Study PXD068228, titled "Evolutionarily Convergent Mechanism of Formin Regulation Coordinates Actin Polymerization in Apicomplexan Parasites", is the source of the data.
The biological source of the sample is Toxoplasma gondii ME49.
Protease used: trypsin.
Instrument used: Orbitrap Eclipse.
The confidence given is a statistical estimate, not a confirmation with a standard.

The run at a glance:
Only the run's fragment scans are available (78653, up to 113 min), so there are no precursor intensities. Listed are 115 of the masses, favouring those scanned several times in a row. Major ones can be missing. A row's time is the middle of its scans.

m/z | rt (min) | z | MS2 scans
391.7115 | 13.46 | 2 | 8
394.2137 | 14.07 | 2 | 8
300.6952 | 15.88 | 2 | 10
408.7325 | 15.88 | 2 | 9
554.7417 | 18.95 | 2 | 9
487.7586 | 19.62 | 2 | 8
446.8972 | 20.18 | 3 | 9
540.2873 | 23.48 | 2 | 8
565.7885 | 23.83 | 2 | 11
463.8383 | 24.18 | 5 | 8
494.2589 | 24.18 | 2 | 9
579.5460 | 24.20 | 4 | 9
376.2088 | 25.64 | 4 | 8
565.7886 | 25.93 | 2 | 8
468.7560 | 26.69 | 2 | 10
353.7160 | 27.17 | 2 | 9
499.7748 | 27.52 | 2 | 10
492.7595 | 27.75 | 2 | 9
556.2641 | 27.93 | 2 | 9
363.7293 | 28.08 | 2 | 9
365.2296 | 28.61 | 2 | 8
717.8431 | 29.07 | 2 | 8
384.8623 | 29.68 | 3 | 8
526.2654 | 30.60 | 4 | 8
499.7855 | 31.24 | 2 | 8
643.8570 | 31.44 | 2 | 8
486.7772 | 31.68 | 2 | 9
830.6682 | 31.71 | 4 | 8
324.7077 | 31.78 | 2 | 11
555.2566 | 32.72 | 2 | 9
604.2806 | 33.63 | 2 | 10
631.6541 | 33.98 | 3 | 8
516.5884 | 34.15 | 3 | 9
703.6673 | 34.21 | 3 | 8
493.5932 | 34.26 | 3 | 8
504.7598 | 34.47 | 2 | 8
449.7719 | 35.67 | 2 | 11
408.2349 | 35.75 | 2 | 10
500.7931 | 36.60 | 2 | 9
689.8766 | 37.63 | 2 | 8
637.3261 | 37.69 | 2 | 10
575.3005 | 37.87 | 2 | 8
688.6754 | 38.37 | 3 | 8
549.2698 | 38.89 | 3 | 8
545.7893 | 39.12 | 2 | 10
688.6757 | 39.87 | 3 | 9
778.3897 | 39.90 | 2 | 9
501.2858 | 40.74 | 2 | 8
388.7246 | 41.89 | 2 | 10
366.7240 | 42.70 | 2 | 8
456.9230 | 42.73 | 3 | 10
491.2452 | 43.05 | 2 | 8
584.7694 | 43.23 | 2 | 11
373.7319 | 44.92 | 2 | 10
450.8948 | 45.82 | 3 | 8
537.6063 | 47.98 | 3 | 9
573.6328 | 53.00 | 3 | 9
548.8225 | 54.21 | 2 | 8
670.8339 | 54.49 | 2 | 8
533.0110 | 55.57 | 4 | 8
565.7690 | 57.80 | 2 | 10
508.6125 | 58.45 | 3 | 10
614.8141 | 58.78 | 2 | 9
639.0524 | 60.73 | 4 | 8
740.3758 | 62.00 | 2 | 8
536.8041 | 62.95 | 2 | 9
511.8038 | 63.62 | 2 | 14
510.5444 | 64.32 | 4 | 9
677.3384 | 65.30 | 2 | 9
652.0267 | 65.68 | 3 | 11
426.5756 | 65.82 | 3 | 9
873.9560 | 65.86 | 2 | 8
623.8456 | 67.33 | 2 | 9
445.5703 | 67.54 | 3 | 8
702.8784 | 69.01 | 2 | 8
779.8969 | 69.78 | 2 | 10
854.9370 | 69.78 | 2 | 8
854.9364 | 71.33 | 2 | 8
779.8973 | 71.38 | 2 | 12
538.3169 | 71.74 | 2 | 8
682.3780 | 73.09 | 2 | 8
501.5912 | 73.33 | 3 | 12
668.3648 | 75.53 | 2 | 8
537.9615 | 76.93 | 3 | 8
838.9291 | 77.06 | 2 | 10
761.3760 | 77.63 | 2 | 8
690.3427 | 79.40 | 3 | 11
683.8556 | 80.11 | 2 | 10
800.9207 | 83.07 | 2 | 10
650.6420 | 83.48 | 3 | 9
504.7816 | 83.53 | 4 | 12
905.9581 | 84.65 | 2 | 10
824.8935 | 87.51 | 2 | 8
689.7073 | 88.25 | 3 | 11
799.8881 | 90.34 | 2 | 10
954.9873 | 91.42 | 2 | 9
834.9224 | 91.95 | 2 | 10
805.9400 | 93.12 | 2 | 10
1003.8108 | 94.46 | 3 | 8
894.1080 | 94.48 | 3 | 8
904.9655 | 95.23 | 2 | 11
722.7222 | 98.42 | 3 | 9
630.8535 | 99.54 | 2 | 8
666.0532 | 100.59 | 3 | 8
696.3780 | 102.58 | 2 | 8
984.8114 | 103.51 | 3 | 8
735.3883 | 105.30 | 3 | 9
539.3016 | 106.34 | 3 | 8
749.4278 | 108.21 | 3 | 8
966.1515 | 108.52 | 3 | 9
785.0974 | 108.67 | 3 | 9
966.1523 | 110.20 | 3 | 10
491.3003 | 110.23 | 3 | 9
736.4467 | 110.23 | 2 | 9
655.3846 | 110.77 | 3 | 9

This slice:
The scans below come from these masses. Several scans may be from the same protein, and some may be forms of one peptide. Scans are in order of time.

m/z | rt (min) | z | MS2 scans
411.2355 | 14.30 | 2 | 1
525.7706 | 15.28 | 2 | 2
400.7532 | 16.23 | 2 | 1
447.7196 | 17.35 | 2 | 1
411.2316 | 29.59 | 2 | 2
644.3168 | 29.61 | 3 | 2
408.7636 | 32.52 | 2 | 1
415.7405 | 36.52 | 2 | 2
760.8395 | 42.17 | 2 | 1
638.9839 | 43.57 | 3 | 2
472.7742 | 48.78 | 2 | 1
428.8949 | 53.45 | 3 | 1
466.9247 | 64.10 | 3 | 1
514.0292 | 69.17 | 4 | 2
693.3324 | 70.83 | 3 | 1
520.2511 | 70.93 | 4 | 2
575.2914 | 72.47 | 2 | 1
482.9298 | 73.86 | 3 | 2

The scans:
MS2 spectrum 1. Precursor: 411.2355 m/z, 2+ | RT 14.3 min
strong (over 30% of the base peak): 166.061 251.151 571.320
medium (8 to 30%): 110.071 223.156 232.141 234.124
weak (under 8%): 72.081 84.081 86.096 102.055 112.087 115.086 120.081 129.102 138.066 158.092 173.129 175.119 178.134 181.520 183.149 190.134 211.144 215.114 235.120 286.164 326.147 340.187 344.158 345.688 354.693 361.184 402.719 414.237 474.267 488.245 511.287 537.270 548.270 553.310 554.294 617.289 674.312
ID: IHPLEGR
Probability correct: 99%
Peak annotations: 175.12 -> y1, 232.14 -> y2, 361.18 -> y3, 474.27 -> y4, 571.32 -> y5, 286.16 -> y5++, 354.69 -> y6++, 251.15 -> b2, 158.09 -> y1-NH3, 215.11 -> y2-NH3, 344.16 -> y3-NH3, 553.31 -> y5-H2O, 554.29 -> y5-NH3, 345.69 -> y6-H2O++, 223.16 -> a2, 402.72 -> precursor-NH3++, 183.15 -> int. PL-CO, 211.14 -> int. PL, 235.12 -> int. HP, 340.19 -> int. PLE, 86.10 -> imm L/I, 102.06 -> imm E, 110.07 -> imm H, 112.09 -> imm R-NH3

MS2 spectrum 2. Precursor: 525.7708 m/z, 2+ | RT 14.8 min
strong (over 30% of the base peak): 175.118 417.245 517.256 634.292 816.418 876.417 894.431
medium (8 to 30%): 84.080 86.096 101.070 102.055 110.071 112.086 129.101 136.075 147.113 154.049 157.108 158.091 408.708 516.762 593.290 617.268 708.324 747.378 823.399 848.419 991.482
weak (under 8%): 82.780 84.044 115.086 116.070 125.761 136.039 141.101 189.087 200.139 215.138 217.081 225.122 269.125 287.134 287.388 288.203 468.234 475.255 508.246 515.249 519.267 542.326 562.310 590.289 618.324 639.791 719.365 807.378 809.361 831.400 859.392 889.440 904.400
ID: RAYQDLER
Probability correct: 99%
Peak annotations: 175.12 -> y1, 417.25 -> y3, 823.40 -> y6, 894.43 -> y7, 519.27 -> b4, 634.29 -> b5, 747.38 -> b6, 876.42 -> b7, 157.11 -> y1-H2O, 158.09 -> y1-NH3, 287.13 -> y2-NH3, 515.25 -> y4-NH3, 617.27 -> b5-NH3, 859.39 -> b7-NH3, 848.42 -> a7, 516.76 -> precursor-H2O++, 517.26 -> precursor-NH3++, 84.04 -> imm E-H2O, 86.10 -> imm L/I, 101.07 -> imm Q, 102.06 -> imm E, 112.09 -> imm R-NH3, 136.08 -> imm Y

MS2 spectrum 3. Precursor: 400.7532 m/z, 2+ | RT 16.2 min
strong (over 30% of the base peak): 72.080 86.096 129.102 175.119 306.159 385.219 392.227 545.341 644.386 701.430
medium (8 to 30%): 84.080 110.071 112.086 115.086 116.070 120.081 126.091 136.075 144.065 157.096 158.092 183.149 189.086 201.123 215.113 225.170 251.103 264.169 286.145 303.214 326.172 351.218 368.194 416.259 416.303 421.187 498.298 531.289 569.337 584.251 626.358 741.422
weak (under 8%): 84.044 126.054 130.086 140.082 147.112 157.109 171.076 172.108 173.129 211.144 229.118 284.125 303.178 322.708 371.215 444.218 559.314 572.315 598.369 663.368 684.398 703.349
ID: VGVELKR
Probability correct: 99%
Peak annotations: 175.12 -> y1, 303.21 -> y2, 416.30 -> y3, 545.34 -> y4, 322.71 -> y5++, 701.43 -> y6, 351.22 -> y6++, 157.10 -> b2, 498.30 -> b5, 157.11 -> y1-H2O, 158.09 -> y1-NH3, 264.17 -> y4-H2O++, 684.40 -> y6-NH3, 129.10 -> a2, 201.12 -> int. VE-CO, 229.12 -> int. VE, 72.08 -> imm V, 84.04 -> imm E-H2O, 84.08 -> imm K-NH3, 86.10 -> imm L/I, 112.09 -> imm R-NH3

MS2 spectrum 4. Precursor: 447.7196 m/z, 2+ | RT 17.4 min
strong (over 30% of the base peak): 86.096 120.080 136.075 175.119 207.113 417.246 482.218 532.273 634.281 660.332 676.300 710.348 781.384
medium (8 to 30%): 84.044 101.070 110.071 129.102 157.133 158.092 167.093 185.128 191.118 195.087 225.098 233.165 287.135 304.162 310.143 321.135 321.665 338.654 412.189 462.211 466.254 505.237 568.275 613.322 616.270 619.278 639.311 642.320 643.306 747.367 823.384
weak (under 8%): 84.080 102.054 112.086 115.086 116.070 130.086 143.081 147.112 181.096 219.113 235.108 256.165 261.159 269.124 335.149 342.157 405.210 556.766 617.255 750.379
ID: AYQDLER
Probability correct: 99%
Peak annotations: 175.12 -> y1, 304.16 -> y2, 417.25 -> y3, 532.27 -> y4, 660.33 -> y5, 235.11 -> b2, 158.09 -> y1-NH3, 287.14 -> y2-NH3, 642.32 -> y5-H2O, 643.31 -> y5-NH3, 321.67 -> y5-H2O++, 207.11 -> a2, 84.04 -> imm E-H2O, 86.10 -> imm L/I, 101.07 -> imm Q, 102.05 -> imm E, 112.09 -> imm R-NH3, 136.08 -> imm Y

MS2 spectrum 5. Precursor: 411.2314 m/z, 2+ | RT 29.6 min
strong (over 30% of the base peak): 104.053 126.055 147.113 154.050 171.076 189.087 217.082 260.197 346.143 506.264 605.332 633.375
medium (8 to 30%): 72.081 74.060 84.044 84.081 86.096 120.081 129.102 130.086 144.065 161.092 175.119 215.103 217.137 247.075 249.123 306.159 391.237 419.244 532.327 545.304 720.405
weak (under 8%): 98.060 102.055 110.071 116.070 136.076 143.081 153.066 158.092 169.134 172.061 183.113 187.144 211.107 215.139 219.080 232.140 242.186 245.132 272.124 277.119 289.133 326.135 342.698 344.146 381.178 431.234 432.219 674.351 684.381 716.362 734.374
ID: TSTLLMR
Probability correct: 99%
Peak annotations: 175.12 -> y1, 306.16 -> y2, 419.24 -> y3, 532.33 -> y4, 633.38 -> y5, 720.41 -> y6, 189.09 -> b2, 158.09 -> y1-NH3, 289.13 -> y2-NH3, 171.08 -> b2-H2O, 272.12 -> b3-H2O, 74.06 -> a1, 161.09 -> a2, 86.10 -> imm L/I, 104.05 -> imm M

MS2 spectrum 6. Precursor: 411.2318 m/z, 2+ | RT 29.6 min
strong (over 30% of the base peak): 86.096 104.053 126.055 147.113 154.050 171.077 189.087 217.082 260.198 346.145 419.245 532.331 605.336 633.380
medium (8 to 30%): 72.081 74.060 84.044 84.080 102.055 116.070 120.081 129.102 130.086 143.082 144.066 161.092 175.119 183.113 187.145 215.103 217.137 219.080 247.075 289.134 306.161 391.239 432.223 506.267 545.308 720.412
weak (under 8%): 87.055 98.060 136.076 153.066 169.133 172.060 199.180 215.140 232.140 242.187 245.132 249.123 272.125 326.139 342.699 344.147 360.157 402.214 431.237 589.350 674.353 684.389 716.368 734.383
Same precursor as scan 5 and at about the same time. The peaks in common include scan 5's b2, y1, y2, y3, y4, y5 and y6.
ID: TSTLLMR
Probability correct: 99%
Peak annotations: 175.12 -> y1, 306.16 -> y2, 419.25 -> y3, 532.33 -> y4, 633.38 -> y5, 720.41 -> y6, 189.09 -> b2, 289.13 -> y2-NH3, 171.08 -> b2-H2O, 272.13 -> b3-H2O, 74.06 -> a1, 161.09 -> a2, 86.10 -> imm L/I, 104.05 -> imm M

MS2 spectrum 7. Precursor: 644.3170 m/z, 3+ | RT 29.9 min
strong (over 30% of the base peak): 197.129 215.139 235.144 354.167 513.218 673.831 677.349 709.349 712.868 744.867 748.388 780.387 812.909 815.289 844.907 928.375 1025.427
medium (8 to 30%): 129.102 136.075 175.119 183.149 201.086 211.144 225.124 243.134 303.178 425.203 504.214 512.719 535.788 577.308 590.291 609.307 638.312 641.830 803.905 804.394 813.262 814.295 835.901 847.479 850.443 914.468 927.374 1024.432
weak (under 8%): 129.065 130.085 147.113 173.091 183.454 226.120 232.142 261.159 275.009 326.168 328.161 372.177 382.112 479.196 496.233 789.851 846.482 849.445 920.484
ID: ELEAAAEM(+15.99)RPAGVSAEQR
Probability correct: 99%
Peak annotations: 175.12 -> y1, 303.18 -> y2, 590.29 -> y5, 914.47 -> y9, 535.79 -> y10++, 609.31 -> y11++, 673.83 -> y12++, 709.35 -> y13++, 744.87 -> y14++, 780.39 -> y15++, 844.91 -> y16++, 243.13 -> b2, 372.18 -> b3, 577.31 -> y11-CH4SO++, 641.83 -> y12-CH4SO++, 677.35 -> y13-CH4SO++, 712.87 -> y14-CH4SO++, 748.39 -> y15-CH4SO++, 812.91 -> y16-CH4SO++, 835.90 -> y16-H2O++, 225.12 -> b2-H2O, 354.17 -> b3-H2O, 425.20 -> b4-H2O, 215.14 -> a2, 638.31 -> precursor-H2O+++, 129.07 -> int. AG, 173.09 -> int. EA-CO, 201.09 -> int. EA, 226.12 -> int. PAG

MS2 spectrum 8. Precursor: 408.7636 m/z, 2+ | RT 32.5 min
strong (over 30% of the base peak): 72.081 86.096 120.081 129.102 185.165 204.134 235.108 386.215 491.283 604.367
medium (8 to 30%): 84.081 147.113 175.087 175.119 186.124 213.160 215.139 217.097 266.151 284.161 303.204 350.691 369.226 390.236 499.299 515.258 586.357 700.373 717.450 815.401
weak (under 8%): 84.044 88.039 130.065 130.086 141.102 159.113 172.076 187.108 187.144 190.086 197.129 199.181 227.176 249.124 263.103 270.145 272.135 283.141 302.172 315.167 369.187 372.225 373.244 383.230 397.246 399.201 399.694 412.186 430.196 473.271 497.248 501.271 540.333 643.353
ID: VLLTSVGK
Probability correct: 99%
Peak annotations: 147.11 -> y1, 204.13 -> y2, 303.20 -> y3, 390.24 -> y4, 491.28 -> y5, 604.37 -> y6, 717.45 -> y7, 213.16 -> b2, 129.10 -> y1-H2O, 130.09 -> y1-NH3, 186.12 -> y2-H2O, 187.11 -> y2-NH3, 372.23 -> y4-H2O, 473.27 -> y5-H2O, 586.36 -> y6-H2O, 185.17 -> a2, 187.14 -> int. LT-CO, 197.13 -> int. LT-H2O, 199.18 -> int. LL-CO, 215.14 -> int. LT, 227.18 -> int. LL, 284.16 -> int. LTS-H2O, 302.17 -> int. LTS, 72.08 -> imm V, 84.08 -> imm K-NH3, 86.10 -> imm L/I

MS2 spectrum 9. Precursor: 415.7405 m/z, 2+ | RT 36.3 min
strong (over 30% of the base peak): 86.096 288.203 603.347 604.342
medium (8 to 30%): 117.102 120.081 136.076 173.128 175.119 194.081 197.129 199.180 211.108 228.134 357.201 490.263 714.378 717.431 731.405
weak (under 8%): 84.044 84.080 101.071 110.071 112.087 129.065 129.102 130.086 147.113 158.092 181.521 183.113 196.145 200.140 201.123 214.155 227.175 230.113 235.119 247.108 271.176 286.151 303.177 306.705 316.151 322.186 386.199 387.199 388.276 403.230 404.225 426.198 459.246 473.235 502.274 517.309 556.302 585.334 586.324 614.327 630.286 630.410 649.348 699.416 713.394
ID: VQLSDLR
Probability correct: 99%
Peak annotations: 175.12 -> y1, 288.20 -> y2, 403.23 -> y3, 490.26 -> y4, 603.35 -> y5, 731.41 -> y6, 228.13 -> b2, 158.09 -> y1-NH3, 271.18 -> y2-NH3, 473.24 -> y4-NH3, 585.33 -> y5-H2O, 586.32 -> y5-NH3, 713.39 -> y6-H2O, 714.38 -> y6-NH3, 357.20 -> y6-H2O++, 211.11 -> b2-NH3, 200.14 -> a2, 173.13 -> int. LS-CO, 183.11 -> int. LS-H2O, 201.12 -> int. LS, 316.15 -> int. LSD, 84.04 -> imm Q-NH3, 86.10 -> imm L/I, 101.07 -> imm Q, 112.09 -> imm R-NH3

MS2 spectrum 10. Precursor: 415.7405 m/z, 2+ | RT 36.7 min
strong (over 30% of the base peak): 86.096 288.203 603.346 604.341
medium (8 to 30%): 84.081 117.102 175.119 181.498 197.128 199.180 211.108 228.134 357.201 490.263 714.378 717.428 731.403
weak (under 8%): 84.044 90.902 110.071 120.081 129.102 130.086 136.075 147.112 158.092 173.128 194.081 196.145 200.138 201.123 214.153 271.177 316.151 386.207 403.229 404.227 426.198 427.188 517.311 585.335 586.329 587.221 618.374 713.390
Same precursor as scan 9 and at about the same time. The peaks in common include that scan's b2, y1, y2, y3, y4, y5 and y6.
ID: VQLSDLR
Probability correct: 99%
Peak annotations: 175.12 -> y1, 288.20 -> y2, 403.23 -> y3, 490.26 -> y4, 603.35 -> y5, 731.40 -> y6, 228.13 -> b2, 158.09 -> y1-NH3, 271.18 -> y2-NH3, 386.21 -> y3-NH3, 585.34 -> y5-H2O, 713.39 -> y6-H2O, 714.38 -> y6-NH3, 357.20 -> y6-H2O++, 211.11 -> b2-NH3, 200.14 -> a2, 173.13 -> int. LS-CO, 201.12 -> int. LS, 316.15 -> int. LSD, 84.04 -> imm Q-NH3, 86.10 -> imm L/I

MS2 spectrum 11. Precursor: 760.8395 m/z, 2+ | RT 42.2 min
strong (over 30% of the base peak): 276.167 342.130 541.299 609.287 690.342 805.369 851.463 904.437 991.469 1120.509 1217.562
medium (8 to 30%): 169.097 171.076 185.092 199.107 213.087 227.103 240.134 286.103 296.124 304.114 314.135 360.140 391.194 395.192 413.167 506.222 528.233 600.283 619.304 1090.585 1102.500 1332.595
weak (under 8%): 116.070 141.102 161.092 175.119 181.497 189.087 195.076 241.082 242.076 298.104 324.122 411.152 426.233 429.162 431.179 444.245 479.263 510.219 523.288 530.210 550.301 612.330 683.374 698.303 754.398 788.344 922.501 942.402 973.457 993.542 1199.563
ID: TSDPESVDALDDTR
Probability correct: 99%
Peak annotations: 175.12 -> y1, 276.17 -> y2, 391.19 -> y3, 506.22 -> y4, 619.30 -> y5, 690.34 -> y6, 805.37 -> y7, 904.44 -> y8, 991.47 -> y9, 1120.51 -> y10, 1217.56 -> y11, 609.29 -> y11++, 1332.60 -> y12, 189.09 -> b2, 304.11 -> b3, 530.21 -> b5, 788.34 -> y7-NH3, 973.46 -> y9-H2O, 1102.50 -> y10-H2O, 1199.56 -> y11-H2O, 600.28 -> y11-H2O++, 171.08 -> b2-H2O, 286.10 -> b3-H2O, 698.30 -> b7-H2O, 161.09 -> a2, 185.09 -> int. DP-CO, 199.11 -> int. PE-CO, 213.09 -> int. DP, 227.10 -> int. PE, 296.12 -> int. PES-H2O, 314.14 -> int. PES, 324.12 -> int. DPE-H2O, 342.13 -> int. DPE, 429.16 -> int. SDPE, 431.18 -> int. ESVD, 528.23 -> int. PESVD

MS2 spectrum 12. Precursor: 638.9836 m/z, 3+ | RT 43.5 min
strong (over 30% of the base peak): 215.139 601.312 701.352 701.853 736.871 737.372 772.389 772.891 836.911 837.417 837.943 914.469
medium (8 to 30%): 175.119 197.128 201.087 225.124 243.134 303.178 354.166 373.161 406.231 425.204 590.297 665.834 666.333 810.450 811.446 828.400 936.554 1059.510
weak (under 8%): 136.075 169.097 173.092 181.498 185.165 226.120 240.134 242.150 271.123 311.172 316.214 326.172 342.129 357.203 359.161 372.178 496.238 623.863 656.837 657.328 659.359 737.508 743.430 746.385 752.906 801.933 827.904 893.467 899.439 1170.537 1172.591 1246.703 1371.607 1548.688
Against scan 7, the neutral mass is about 16.00 Da lighter. The peaks in common include scan 7's b2, b3, y1, y2, y5 and y9. Shifted by that mass, divided by the ion's charge: that scan's y11++ to 601.31, y12++ to 665.83, y13++ to 701.35, y14++ to 736.87, y15++ to 772.39.
ID: ELEAAAEMRPAGVSAEQR
Probability correct: 99%
Peak annotations: 175.12 -> y1, 303.18 -> y2, 590.30 -> y5, 746.39 -> y7, 914.47 -> y9, 601.31 -> y11++, 665.83 -> y12++, 701.35 -> y13++, 736.87 -> y14++, 772.39 -> y15++, 836.91 -> y16++, 243.13 -> b2, 372.18 -> b3, 827.90 -> y16-H2O++, 828.40 -> y16-NH3++, 225.12 -> b2-H2O, 354.17 -> b3-H2O, 425.20 -> b4-H2O, 496.24 -> b5-H2O, 215.14 -> a2, 169.10 -> int. PA, 173.09 -> int. EA-CO, 201.09 -> int. EA, 226.12 -> int. PAG, 666.33 -> y12++ isotope, 701.85 -> y13++ isotope, 737.37 -> y14++ isotope, 772.89 -> y15++ isotope, 837.42 -> y16++ isotope

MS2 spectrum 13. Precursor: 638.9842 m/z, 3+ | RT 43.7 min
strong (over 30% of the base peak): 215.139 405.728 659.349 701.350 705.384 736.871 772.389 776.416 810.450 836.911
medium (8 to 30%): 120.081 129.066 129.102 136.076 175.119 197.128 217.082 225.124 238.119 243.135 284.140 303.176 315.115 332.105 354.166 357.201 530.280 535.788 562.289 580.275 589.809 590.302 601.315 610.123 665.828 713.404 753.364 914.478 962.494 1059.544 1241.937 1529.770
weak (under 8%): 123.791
The same precursor as scan 12 and at about the same time. Shared peaks include scan 12's y2, y9, y11++, y12++, y13++, y14++, y15++ and y16++.
ID: ELEAAAEMRPAGVSAEQR
Probability correct: 99%
Peak annotations: 175.12 -> y1, 303.18 -> y2, 914.48 -> y9, 535.79 -> y10++, 601.32 -> y11++, 665.83 -> y12++, 701.35 -> y13++, 736.87 -> y14++, 772.39 -> y15++, 836.91 -> y16++, 243.14 -> b2, 225.12 -> b2-H2O, 354.17 -> b3-H2O, 215.14 -> a2, 129.07 -> int. AG

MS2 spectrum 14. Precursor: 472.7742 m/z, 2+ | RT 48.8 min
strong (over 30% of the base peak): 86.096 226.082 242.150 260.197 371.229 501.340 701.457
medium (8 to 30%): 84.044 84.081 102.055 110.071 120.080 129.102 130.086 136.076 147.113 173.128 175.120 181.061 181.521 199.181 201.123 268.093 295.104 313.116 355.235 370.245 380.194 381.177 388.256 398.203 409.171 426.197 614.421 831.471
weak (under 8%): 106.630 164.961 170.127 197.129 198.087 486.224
ID: ENSLLQLK
Probability correct: 99%
Peak annotations: 147.11 -> y1, 260.20 -> y2, 388.26 -> y3, 501.34 -> y4, 614.42 -> y5, 701.46 -> y6, 129.10 -> y1-H2O, 130.09 -> y1-NH3, 370.25 -> y3-H2O, 371.23 -> y3-NH3, 226.08 -> b2-H2O, 313.12 -> b3-H2O, 426.20 -> b4-H2O, 102.06 -> a1, 173.13 -> int. SL-CO, 201.12 -> int. SL, 242.15 -> int. LQ, 355.24 -> int. LLQ, 84.04 -> imm E-H2O, 84.08 -> imm K-NH3, 86.10 -> imm L/I

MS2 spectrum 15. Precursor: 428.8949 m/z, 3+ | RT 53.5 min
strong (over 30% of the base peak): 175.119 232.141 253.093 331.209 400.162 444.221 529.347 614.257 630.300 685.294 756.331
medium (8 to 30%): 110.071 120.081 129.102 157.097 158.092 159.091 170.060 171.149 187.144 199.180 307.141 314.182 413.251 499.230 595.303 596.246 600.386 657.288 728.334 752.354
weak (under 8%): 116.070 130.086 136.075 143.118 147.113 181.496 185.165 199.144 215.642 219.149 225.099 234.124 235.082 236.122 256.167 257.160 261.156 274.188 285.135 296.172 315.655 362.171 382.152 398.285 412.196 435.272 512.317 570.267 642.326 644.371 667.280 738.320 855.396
ID: DHFVDAAVVGVR
Probability correct: 99%
Peak annotations: 175.12 -> y1, 274.19 -> y2, 331.21 -> y3, 215.64 -> y4++, 529.35 -> y5, 600.39 -> y6, 253.09 -> b2, 400.16 -> b3, 499.23 -> b4, 614.26 -> b5, 685.29 -> b6, 756.33 -> b7, 855.40 -> b8, 158.09 -> y1-NH3, 257.16 -> y2-NH3, 314.18 -> y3-NH3, 413.25 -> y4-NH3, 512.32 -> y5-NH3, 235.08 -> b2-H2O, 382.15 -> b3-H2O, 596.25 -> b5-H2O, 667.28 -> b6-H2O, 738.32 -> b7-H2O, 225.10 -> a2, 728.33 -> a7, 129.10 -> int. VG-CO, 157.10 -> int. VG, 171.15 -> int. VV-CO, 199.14 -> int. VV, 256.17 -> int. VVG, 285.14 -> int. HF, 362.17 -> int. FVD, 110.07 -> imm H, 120.08 -> imm F

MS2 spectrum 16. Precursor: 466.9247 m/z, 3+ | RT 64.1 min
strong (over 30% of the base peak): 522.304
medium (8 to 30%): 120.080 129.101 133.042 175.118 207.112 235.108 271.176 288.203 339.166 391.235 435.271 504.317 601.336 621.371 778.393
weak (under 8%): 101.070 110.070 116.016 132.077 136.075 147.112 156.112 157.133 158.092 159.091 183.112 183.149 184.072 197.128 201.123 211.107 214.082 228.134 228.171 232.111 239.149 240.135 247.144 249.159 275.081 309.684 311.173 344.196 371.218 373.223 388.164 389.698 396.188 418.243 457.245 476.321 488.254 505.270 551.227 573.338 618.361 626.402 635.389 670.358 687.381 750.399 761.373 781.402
ID: KVYLNC(+57.02)VSFLR
Probability correct: 99%
Peak annotations: 175.12 -> y1, 288.20 -> y2, 435.27 -> y3, 522.30 -> y4, 621.37 -> y5, 781.40 -> y6, 228.17 -> b2, 391.24 -> b3, 504.32 -> b4, 618.36 -> b5, 309.68 -> b5++, 778.39 -> b6, 389.70 -> b6++, 158.09 -> y1-NH3, 271.18 -> y2-NH3, 418.24 -> y3-NH3, 373.22 -> b3-H2O, 601.34 -> b5-NH3, 476.32 -> a4, 750.40 -> a6, 207.11 -> int. SF-CO, 228.13 -> int. LN, 235.11 -> int. SF, 275.08 -> int. NC(+57.02), 388.16 -> int. LNC(+57.02), 551.23 -> int. YLNC(+57.02), 120.08 -> imm F, 133.04 -> imm C(cam), 136.08 -> imm Y

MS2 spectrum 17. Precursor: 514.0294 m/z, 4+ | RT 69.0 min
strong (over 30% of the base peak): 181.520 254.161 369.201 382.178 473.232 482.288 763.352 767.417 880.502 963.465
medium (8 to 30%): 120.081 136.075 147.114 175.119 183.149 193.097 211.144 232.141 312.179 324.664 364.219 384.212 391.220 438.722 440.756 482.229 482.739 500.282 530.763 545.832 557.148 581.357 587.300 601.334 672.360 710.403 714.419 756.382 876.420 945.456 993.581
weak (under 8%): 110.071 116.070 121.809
ID: RPHQEDLSPLLGEVLHGR
Probability correct: 99%
Peak annotations: 175.12 -> y1, 232.14 -> y2, 369.20 -> y3, 482.29 -> y4, 581.36 -> y5, 710.40 -> y6, 767.42 -> y7, 384.21 -> y7++, 880.50 -> y8, 440.76 -> y8++, 993.58 -> y9, 545.83 -> y10++, 364.22 -> y10+++, 254.16 -> b2, 391.22 -> b3, 324.66 -> b5++, 763.35 -> b6, 382.18 -> b6++, 876.42 -> b7, 438.72 -> b7++, 963.47 -> b8, 482.23 -> b8++, 530.76 -> b9++, 587.30 -> b10++, 672.36 -> b12++, 945.46 -> b8-H2O, 473.23 -> b8-H2O++, 183.15 -> int. PL-CO, 211.14 -> int. PL, 110.07 -> imm H

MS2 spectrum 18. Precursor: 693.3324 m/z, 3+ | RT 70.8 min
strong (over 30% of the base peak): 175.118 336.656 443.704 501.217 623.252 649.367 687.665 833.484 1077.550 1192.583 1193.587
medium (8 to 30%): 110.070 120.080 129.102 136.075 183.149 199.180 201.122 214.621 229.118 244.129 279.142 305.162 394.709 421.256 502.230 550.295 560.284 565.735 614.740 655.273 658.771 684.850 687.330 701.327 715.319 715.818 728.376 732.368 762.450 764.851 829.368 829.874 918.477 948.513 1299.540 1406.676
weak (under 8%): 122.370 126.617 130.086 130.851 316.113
ID: RRDEDVDDEDAIVEVFR
Probability correct: 99%
Peak annotations: 175.12 -> y1, 421.26 -> y3, 550.30 -> y4, 649.37 -> y5, 762.45 -> y6, 833.48 -> y7, 948.51 -> y8, 1077.55 -> y9, 1192.58 -> y10, 1406.68 -> y12, 214.62 -> b3++, 279.14 -> b4++, 336.66 -> b5++, 443.70 -> b7++, 501.22 -> b8++, 565.74 -> b9++, 623.25 -> b10++, 658.77 -> b11++, 715.32 -> b12++, 764.85 -> b13++, 829.37 -> b14++, 305.16 -> y2-NH3, 655.27 -> b5-NH3, 614.74 -> b10-NH3++, 687.33 -> precursor-H2O+++, 201.12 -> int. VE-CO, 229.12 -> int. VE, 316.11 -> int. EDA, 120.08 -> imm F, 715.82 -> b12++ isotope, 829.87 -> b14++ isotope, 1193.59 -> y10 isotope

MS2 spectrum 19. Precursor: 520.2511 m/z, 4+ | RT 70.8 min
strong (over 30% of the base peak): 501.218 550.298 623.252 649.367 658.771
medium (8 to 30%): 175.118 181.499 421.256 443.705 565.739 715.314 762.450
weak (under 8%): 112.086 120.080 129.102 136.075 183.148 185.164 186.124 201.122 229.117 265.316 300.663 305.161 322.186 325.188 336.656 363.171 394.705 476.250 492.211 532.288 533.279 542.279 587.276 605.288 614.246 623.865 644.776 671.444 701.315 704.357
The same neutral mass as scan 18, at another charge and at about the same time. The peaks in common include scan 18's b10++, b11++, b12++, y1, y3, y4, y5 and y6.
ID: RRDEDVDDEDAIVEVFR
Probability correct: 99%
Peak annotations: 175.12 -> y1, 322.19 -> y2, 421.26 -> y3, 550.30 -> y4, 649.37 -> y5, 325.19 -> y5++, 762.45 -> y6, 336.66 -> b5++, 443.71 -> b7++, 501.22 -> b8++, 565.74 -> b9++, 623.25 -> b10++, 658.77 -> b11++, 715.31 -> b12++, 305.16 -> y2-NH3, 532.29 -> y4-H2O, 492.21 -> b8-H2O++, 614.25 -> b10-H2O++, 201.12 -> int. VE-CO, 229.12 -> int. VE, 112.09 -> imm R-NH3, 120.08 -> imm F

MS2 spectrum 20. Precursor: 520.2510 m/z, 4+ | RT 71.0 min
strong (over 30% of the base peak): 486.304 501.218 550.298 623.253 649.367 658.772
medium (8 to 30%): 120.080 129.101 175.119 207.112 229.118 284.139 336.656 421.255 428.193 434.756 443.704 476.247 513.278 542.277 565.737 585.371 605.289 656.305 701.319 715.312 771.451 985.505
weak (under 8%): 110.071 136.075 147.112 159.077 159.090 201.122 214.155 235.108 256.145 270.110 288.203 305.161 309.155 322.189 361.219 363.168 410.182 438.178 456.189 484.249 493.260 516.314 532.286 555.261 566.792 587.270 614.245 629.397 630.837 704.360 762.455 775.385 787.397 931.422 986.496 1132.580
Same precursor as scan 19 and at about the same time. The peaks in common include scan 19's b11++, b12++, y1, y2, y3, y4, y5 and y6.
ID: RRDEDVDDEDAIVEVFR
Probability correct: 99%
Peak annotations: 175.12 -> y1, 322.19 -> y2, 421.26 -> y3, 550.30 -> y4, 649.37 -> y5, 762.46 -> y6, 336.66 -> b5++, 443.70 -> b7++, 501.22 -> b8++, 565.74 -> b9++, 623.25 -> b10++, 658.77 -> b11++, 715.31 -> b12++, 305.16 -> y2-NH3, 532.29 -> y4-H2O, 614.25 -> b10-H2O++, 201.12 -> int. VE-CO, 229.12 -> int. VE, 120.08 -> imm F
Looks chimeric with: SFQLPPNAVEDSVR [z=3] - 235.11 -> b2, 361.22 -> y3, 363.17 -> b3, 476.25 -> b4, 605.29 -> y5, 704.36 -> y6, 986.50 -> y9

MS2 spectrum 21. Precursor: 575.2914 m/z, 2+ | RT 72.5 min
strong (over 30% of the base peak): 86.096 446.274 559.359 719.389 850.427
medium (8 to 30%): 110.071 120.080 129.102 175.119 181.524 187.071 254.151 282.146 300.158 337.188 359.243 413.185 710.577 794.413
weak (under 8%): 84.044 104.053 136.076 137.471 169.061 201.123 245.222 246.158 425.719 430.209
ID: EGLMC(+57.02)LSLAR
Probability correct: 99%
Peak annotations: 175.12 -> y1, 246.16 -> y2, 359.24 -> y3, 446.27 -> y4, 559.36 -> y5, 719.39 -> y6, 850.43 -> y7, 425.72 -> y7++, 187.07 -> b2, 300.16 -> b3, 169.06 -> b2-H2O, 282.15 -> b3-H2O, 413.19 -> b4-H2O, 201.12 -> int. LS, 84.04 -> imm E-H2O, 86.10 -> imm L/I, 104.05 -> imm M

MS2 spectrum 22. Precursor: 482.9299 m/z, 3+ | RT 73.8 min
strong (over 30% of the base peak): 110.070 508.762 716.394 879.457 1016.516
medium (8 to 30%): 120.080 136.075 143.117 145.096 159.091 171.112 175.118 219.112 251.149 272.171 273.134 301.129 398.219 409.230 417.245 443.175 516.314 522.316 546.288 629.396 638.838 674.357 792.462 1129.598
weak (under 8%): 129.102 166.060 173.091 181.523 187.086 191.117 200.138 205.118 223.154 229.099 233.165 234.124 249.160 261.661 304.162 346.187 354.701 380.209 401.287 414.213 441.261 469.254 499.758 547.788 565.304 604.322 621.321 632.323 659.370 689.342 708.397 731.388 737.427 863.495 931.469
ID: VAFLHYGIELER
Probability correct: 99%
Peak annotations: 175.12 -> y1, 304.16 -> y2, 417.25 -> y3, 546.29 -> y4, 659.37 -> y5, 716.39 -> y6, 879.46 -> y7, 1016.52 -> y8, 508.76 -> y8++, 1129.60 -> y9, 565.30 -> y9++, 638.84 -> y10++, 674.36 -> y11++, 171.11 -> b2, 731.39 -> b6, 499.76 -> y8-H2O++, 143.12 -> a2, 191.12 -> int. AF-CO, 219.11 -> int. AF, 223.15 -> int. LH-CO, 251.15 -> int. LH, 273.13 -> int. HY-CO, 301.13 -> int. HY, 398.22 -> int. FLH, 414.21 -> int. LHY, 469.25 -> int. AFLH, 110.07 -> imm H, 120.08 -> imm F, 136.08 -> imm Y

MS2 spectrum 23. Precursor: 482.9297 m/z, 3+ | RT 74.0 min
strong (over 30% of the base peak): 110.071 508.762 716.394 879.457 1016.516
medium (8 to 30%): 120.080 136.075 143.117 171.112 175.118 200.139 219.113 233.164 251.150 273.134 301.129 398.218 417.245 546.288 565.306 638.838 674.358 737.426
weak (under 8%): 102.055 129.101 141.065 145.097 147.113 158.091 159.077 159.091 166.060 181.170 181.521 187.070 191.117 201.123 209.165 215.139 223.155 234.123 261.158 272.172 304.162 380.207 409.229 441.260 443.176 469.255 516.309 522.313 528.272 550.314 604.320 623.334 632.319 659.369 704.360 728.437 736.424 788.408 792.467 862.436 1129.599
The same precursor as scan 22 and at about the same time. Recurring here: scan 22's y6, y7, y8, y8++, y9, y9++, y10++ and y11++.
ID: VAFLHYGIELER
Probability correct: 99%
Peak annotations: 175.12 -> y1, 304.16 -> y2, 417.25 -> y3, 546.29 -> y4, 659.37 -> y5, 716.39 -> y6, 879.46 -> y7, 1016.52 -> y8, 508.76 -> y8++, 1129.60 -> y9, 565.31 -> y9++, 638.84 -> y10++, 674.36 -> y11++, 171.11 -> b2, 788.41 -> b7, 158.09 -> y1-NH3, 528.27 -> y4-H2O, 862.44 -> y7-NH3, 550.31 -> b5-H2O, 143.12 -> a2, 191.12 -> int. AF-CO, 219.11 -> int. AF, 223.16 -> int. LH-CO, 233.16 -> int. FL-CO, 251.15 -> int. LH, 261.16 -> int. FL, 273.13 -> int. HY-CO, 301.13 -> int. HY, 398.22 -> int. FLH, 469.26 -> int. AFLH, 102.06 -> imm E, 110.07 -> imm H, 120.08 -> imm F, 136.08 -> imm Y

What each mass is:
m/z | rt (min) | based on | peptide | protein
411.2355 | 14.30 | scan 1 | IHPLEGR | SPT6
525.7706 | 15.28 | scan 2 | RAYQDLER | SPT6
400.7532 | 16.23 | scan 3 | VGVELKR | SPT6
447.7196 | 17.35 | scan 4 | AYQDLER | SPT6
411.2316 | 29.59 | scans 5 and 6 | TSTLLMR | SPT6
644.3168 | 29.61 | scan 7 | ELEAAAEM(+15.99)RPAGVSAEQR | SPT6
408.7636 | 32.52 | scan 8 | VLLTSVGK | SPT6
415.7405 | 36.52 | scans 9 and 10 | VQLSDLR | SPT6
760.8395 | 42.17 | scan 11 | TSDPESVDALDDTR | SPT6
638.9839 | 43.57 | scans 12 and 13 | ELEAAAEMRPAGVSAEQR | SPT6
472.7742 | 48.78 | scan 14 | ENSLLQLK | SPT6
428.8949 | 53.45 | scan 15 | DHFVDAAVVGVR | SPT6
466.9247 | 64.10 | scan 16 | KVYLNC(+57.02)VSFLR | SPT6
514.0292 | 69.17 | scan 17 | RPHQEDLSPLLGEVLHGR | SPT6
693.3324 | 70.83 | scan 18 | RRDEDVDDEDAIVEVFR | SPT6
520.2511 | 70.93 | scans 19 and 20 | RRDEDVDDEDAIVEVFR | SPT6
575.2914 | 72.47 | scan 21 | EGLMC(+57.02)LSLAR | SPT6
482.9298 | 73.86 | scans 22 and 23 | VAFLHYGIELER | SPT6

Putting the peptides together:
- Scans 1, 2, 3, 4, 5, 6, 7, 8, 9, 10, 11, 12, 13, 14, 15, 16, 17, 18, 19, 20, 21, 22 and 23: 16 peptides of Transcription elongation factor SPT6 (SPT6, S8ESH5). These scans cover residues 2227-2252, 2259-2270, 2326-2335, 2353-2360, 2380-2394, 2432-2438, 2482-2492, 2497-2517, 2551-2567, 2664-2670 and 2693-2722 of its 3276 residues.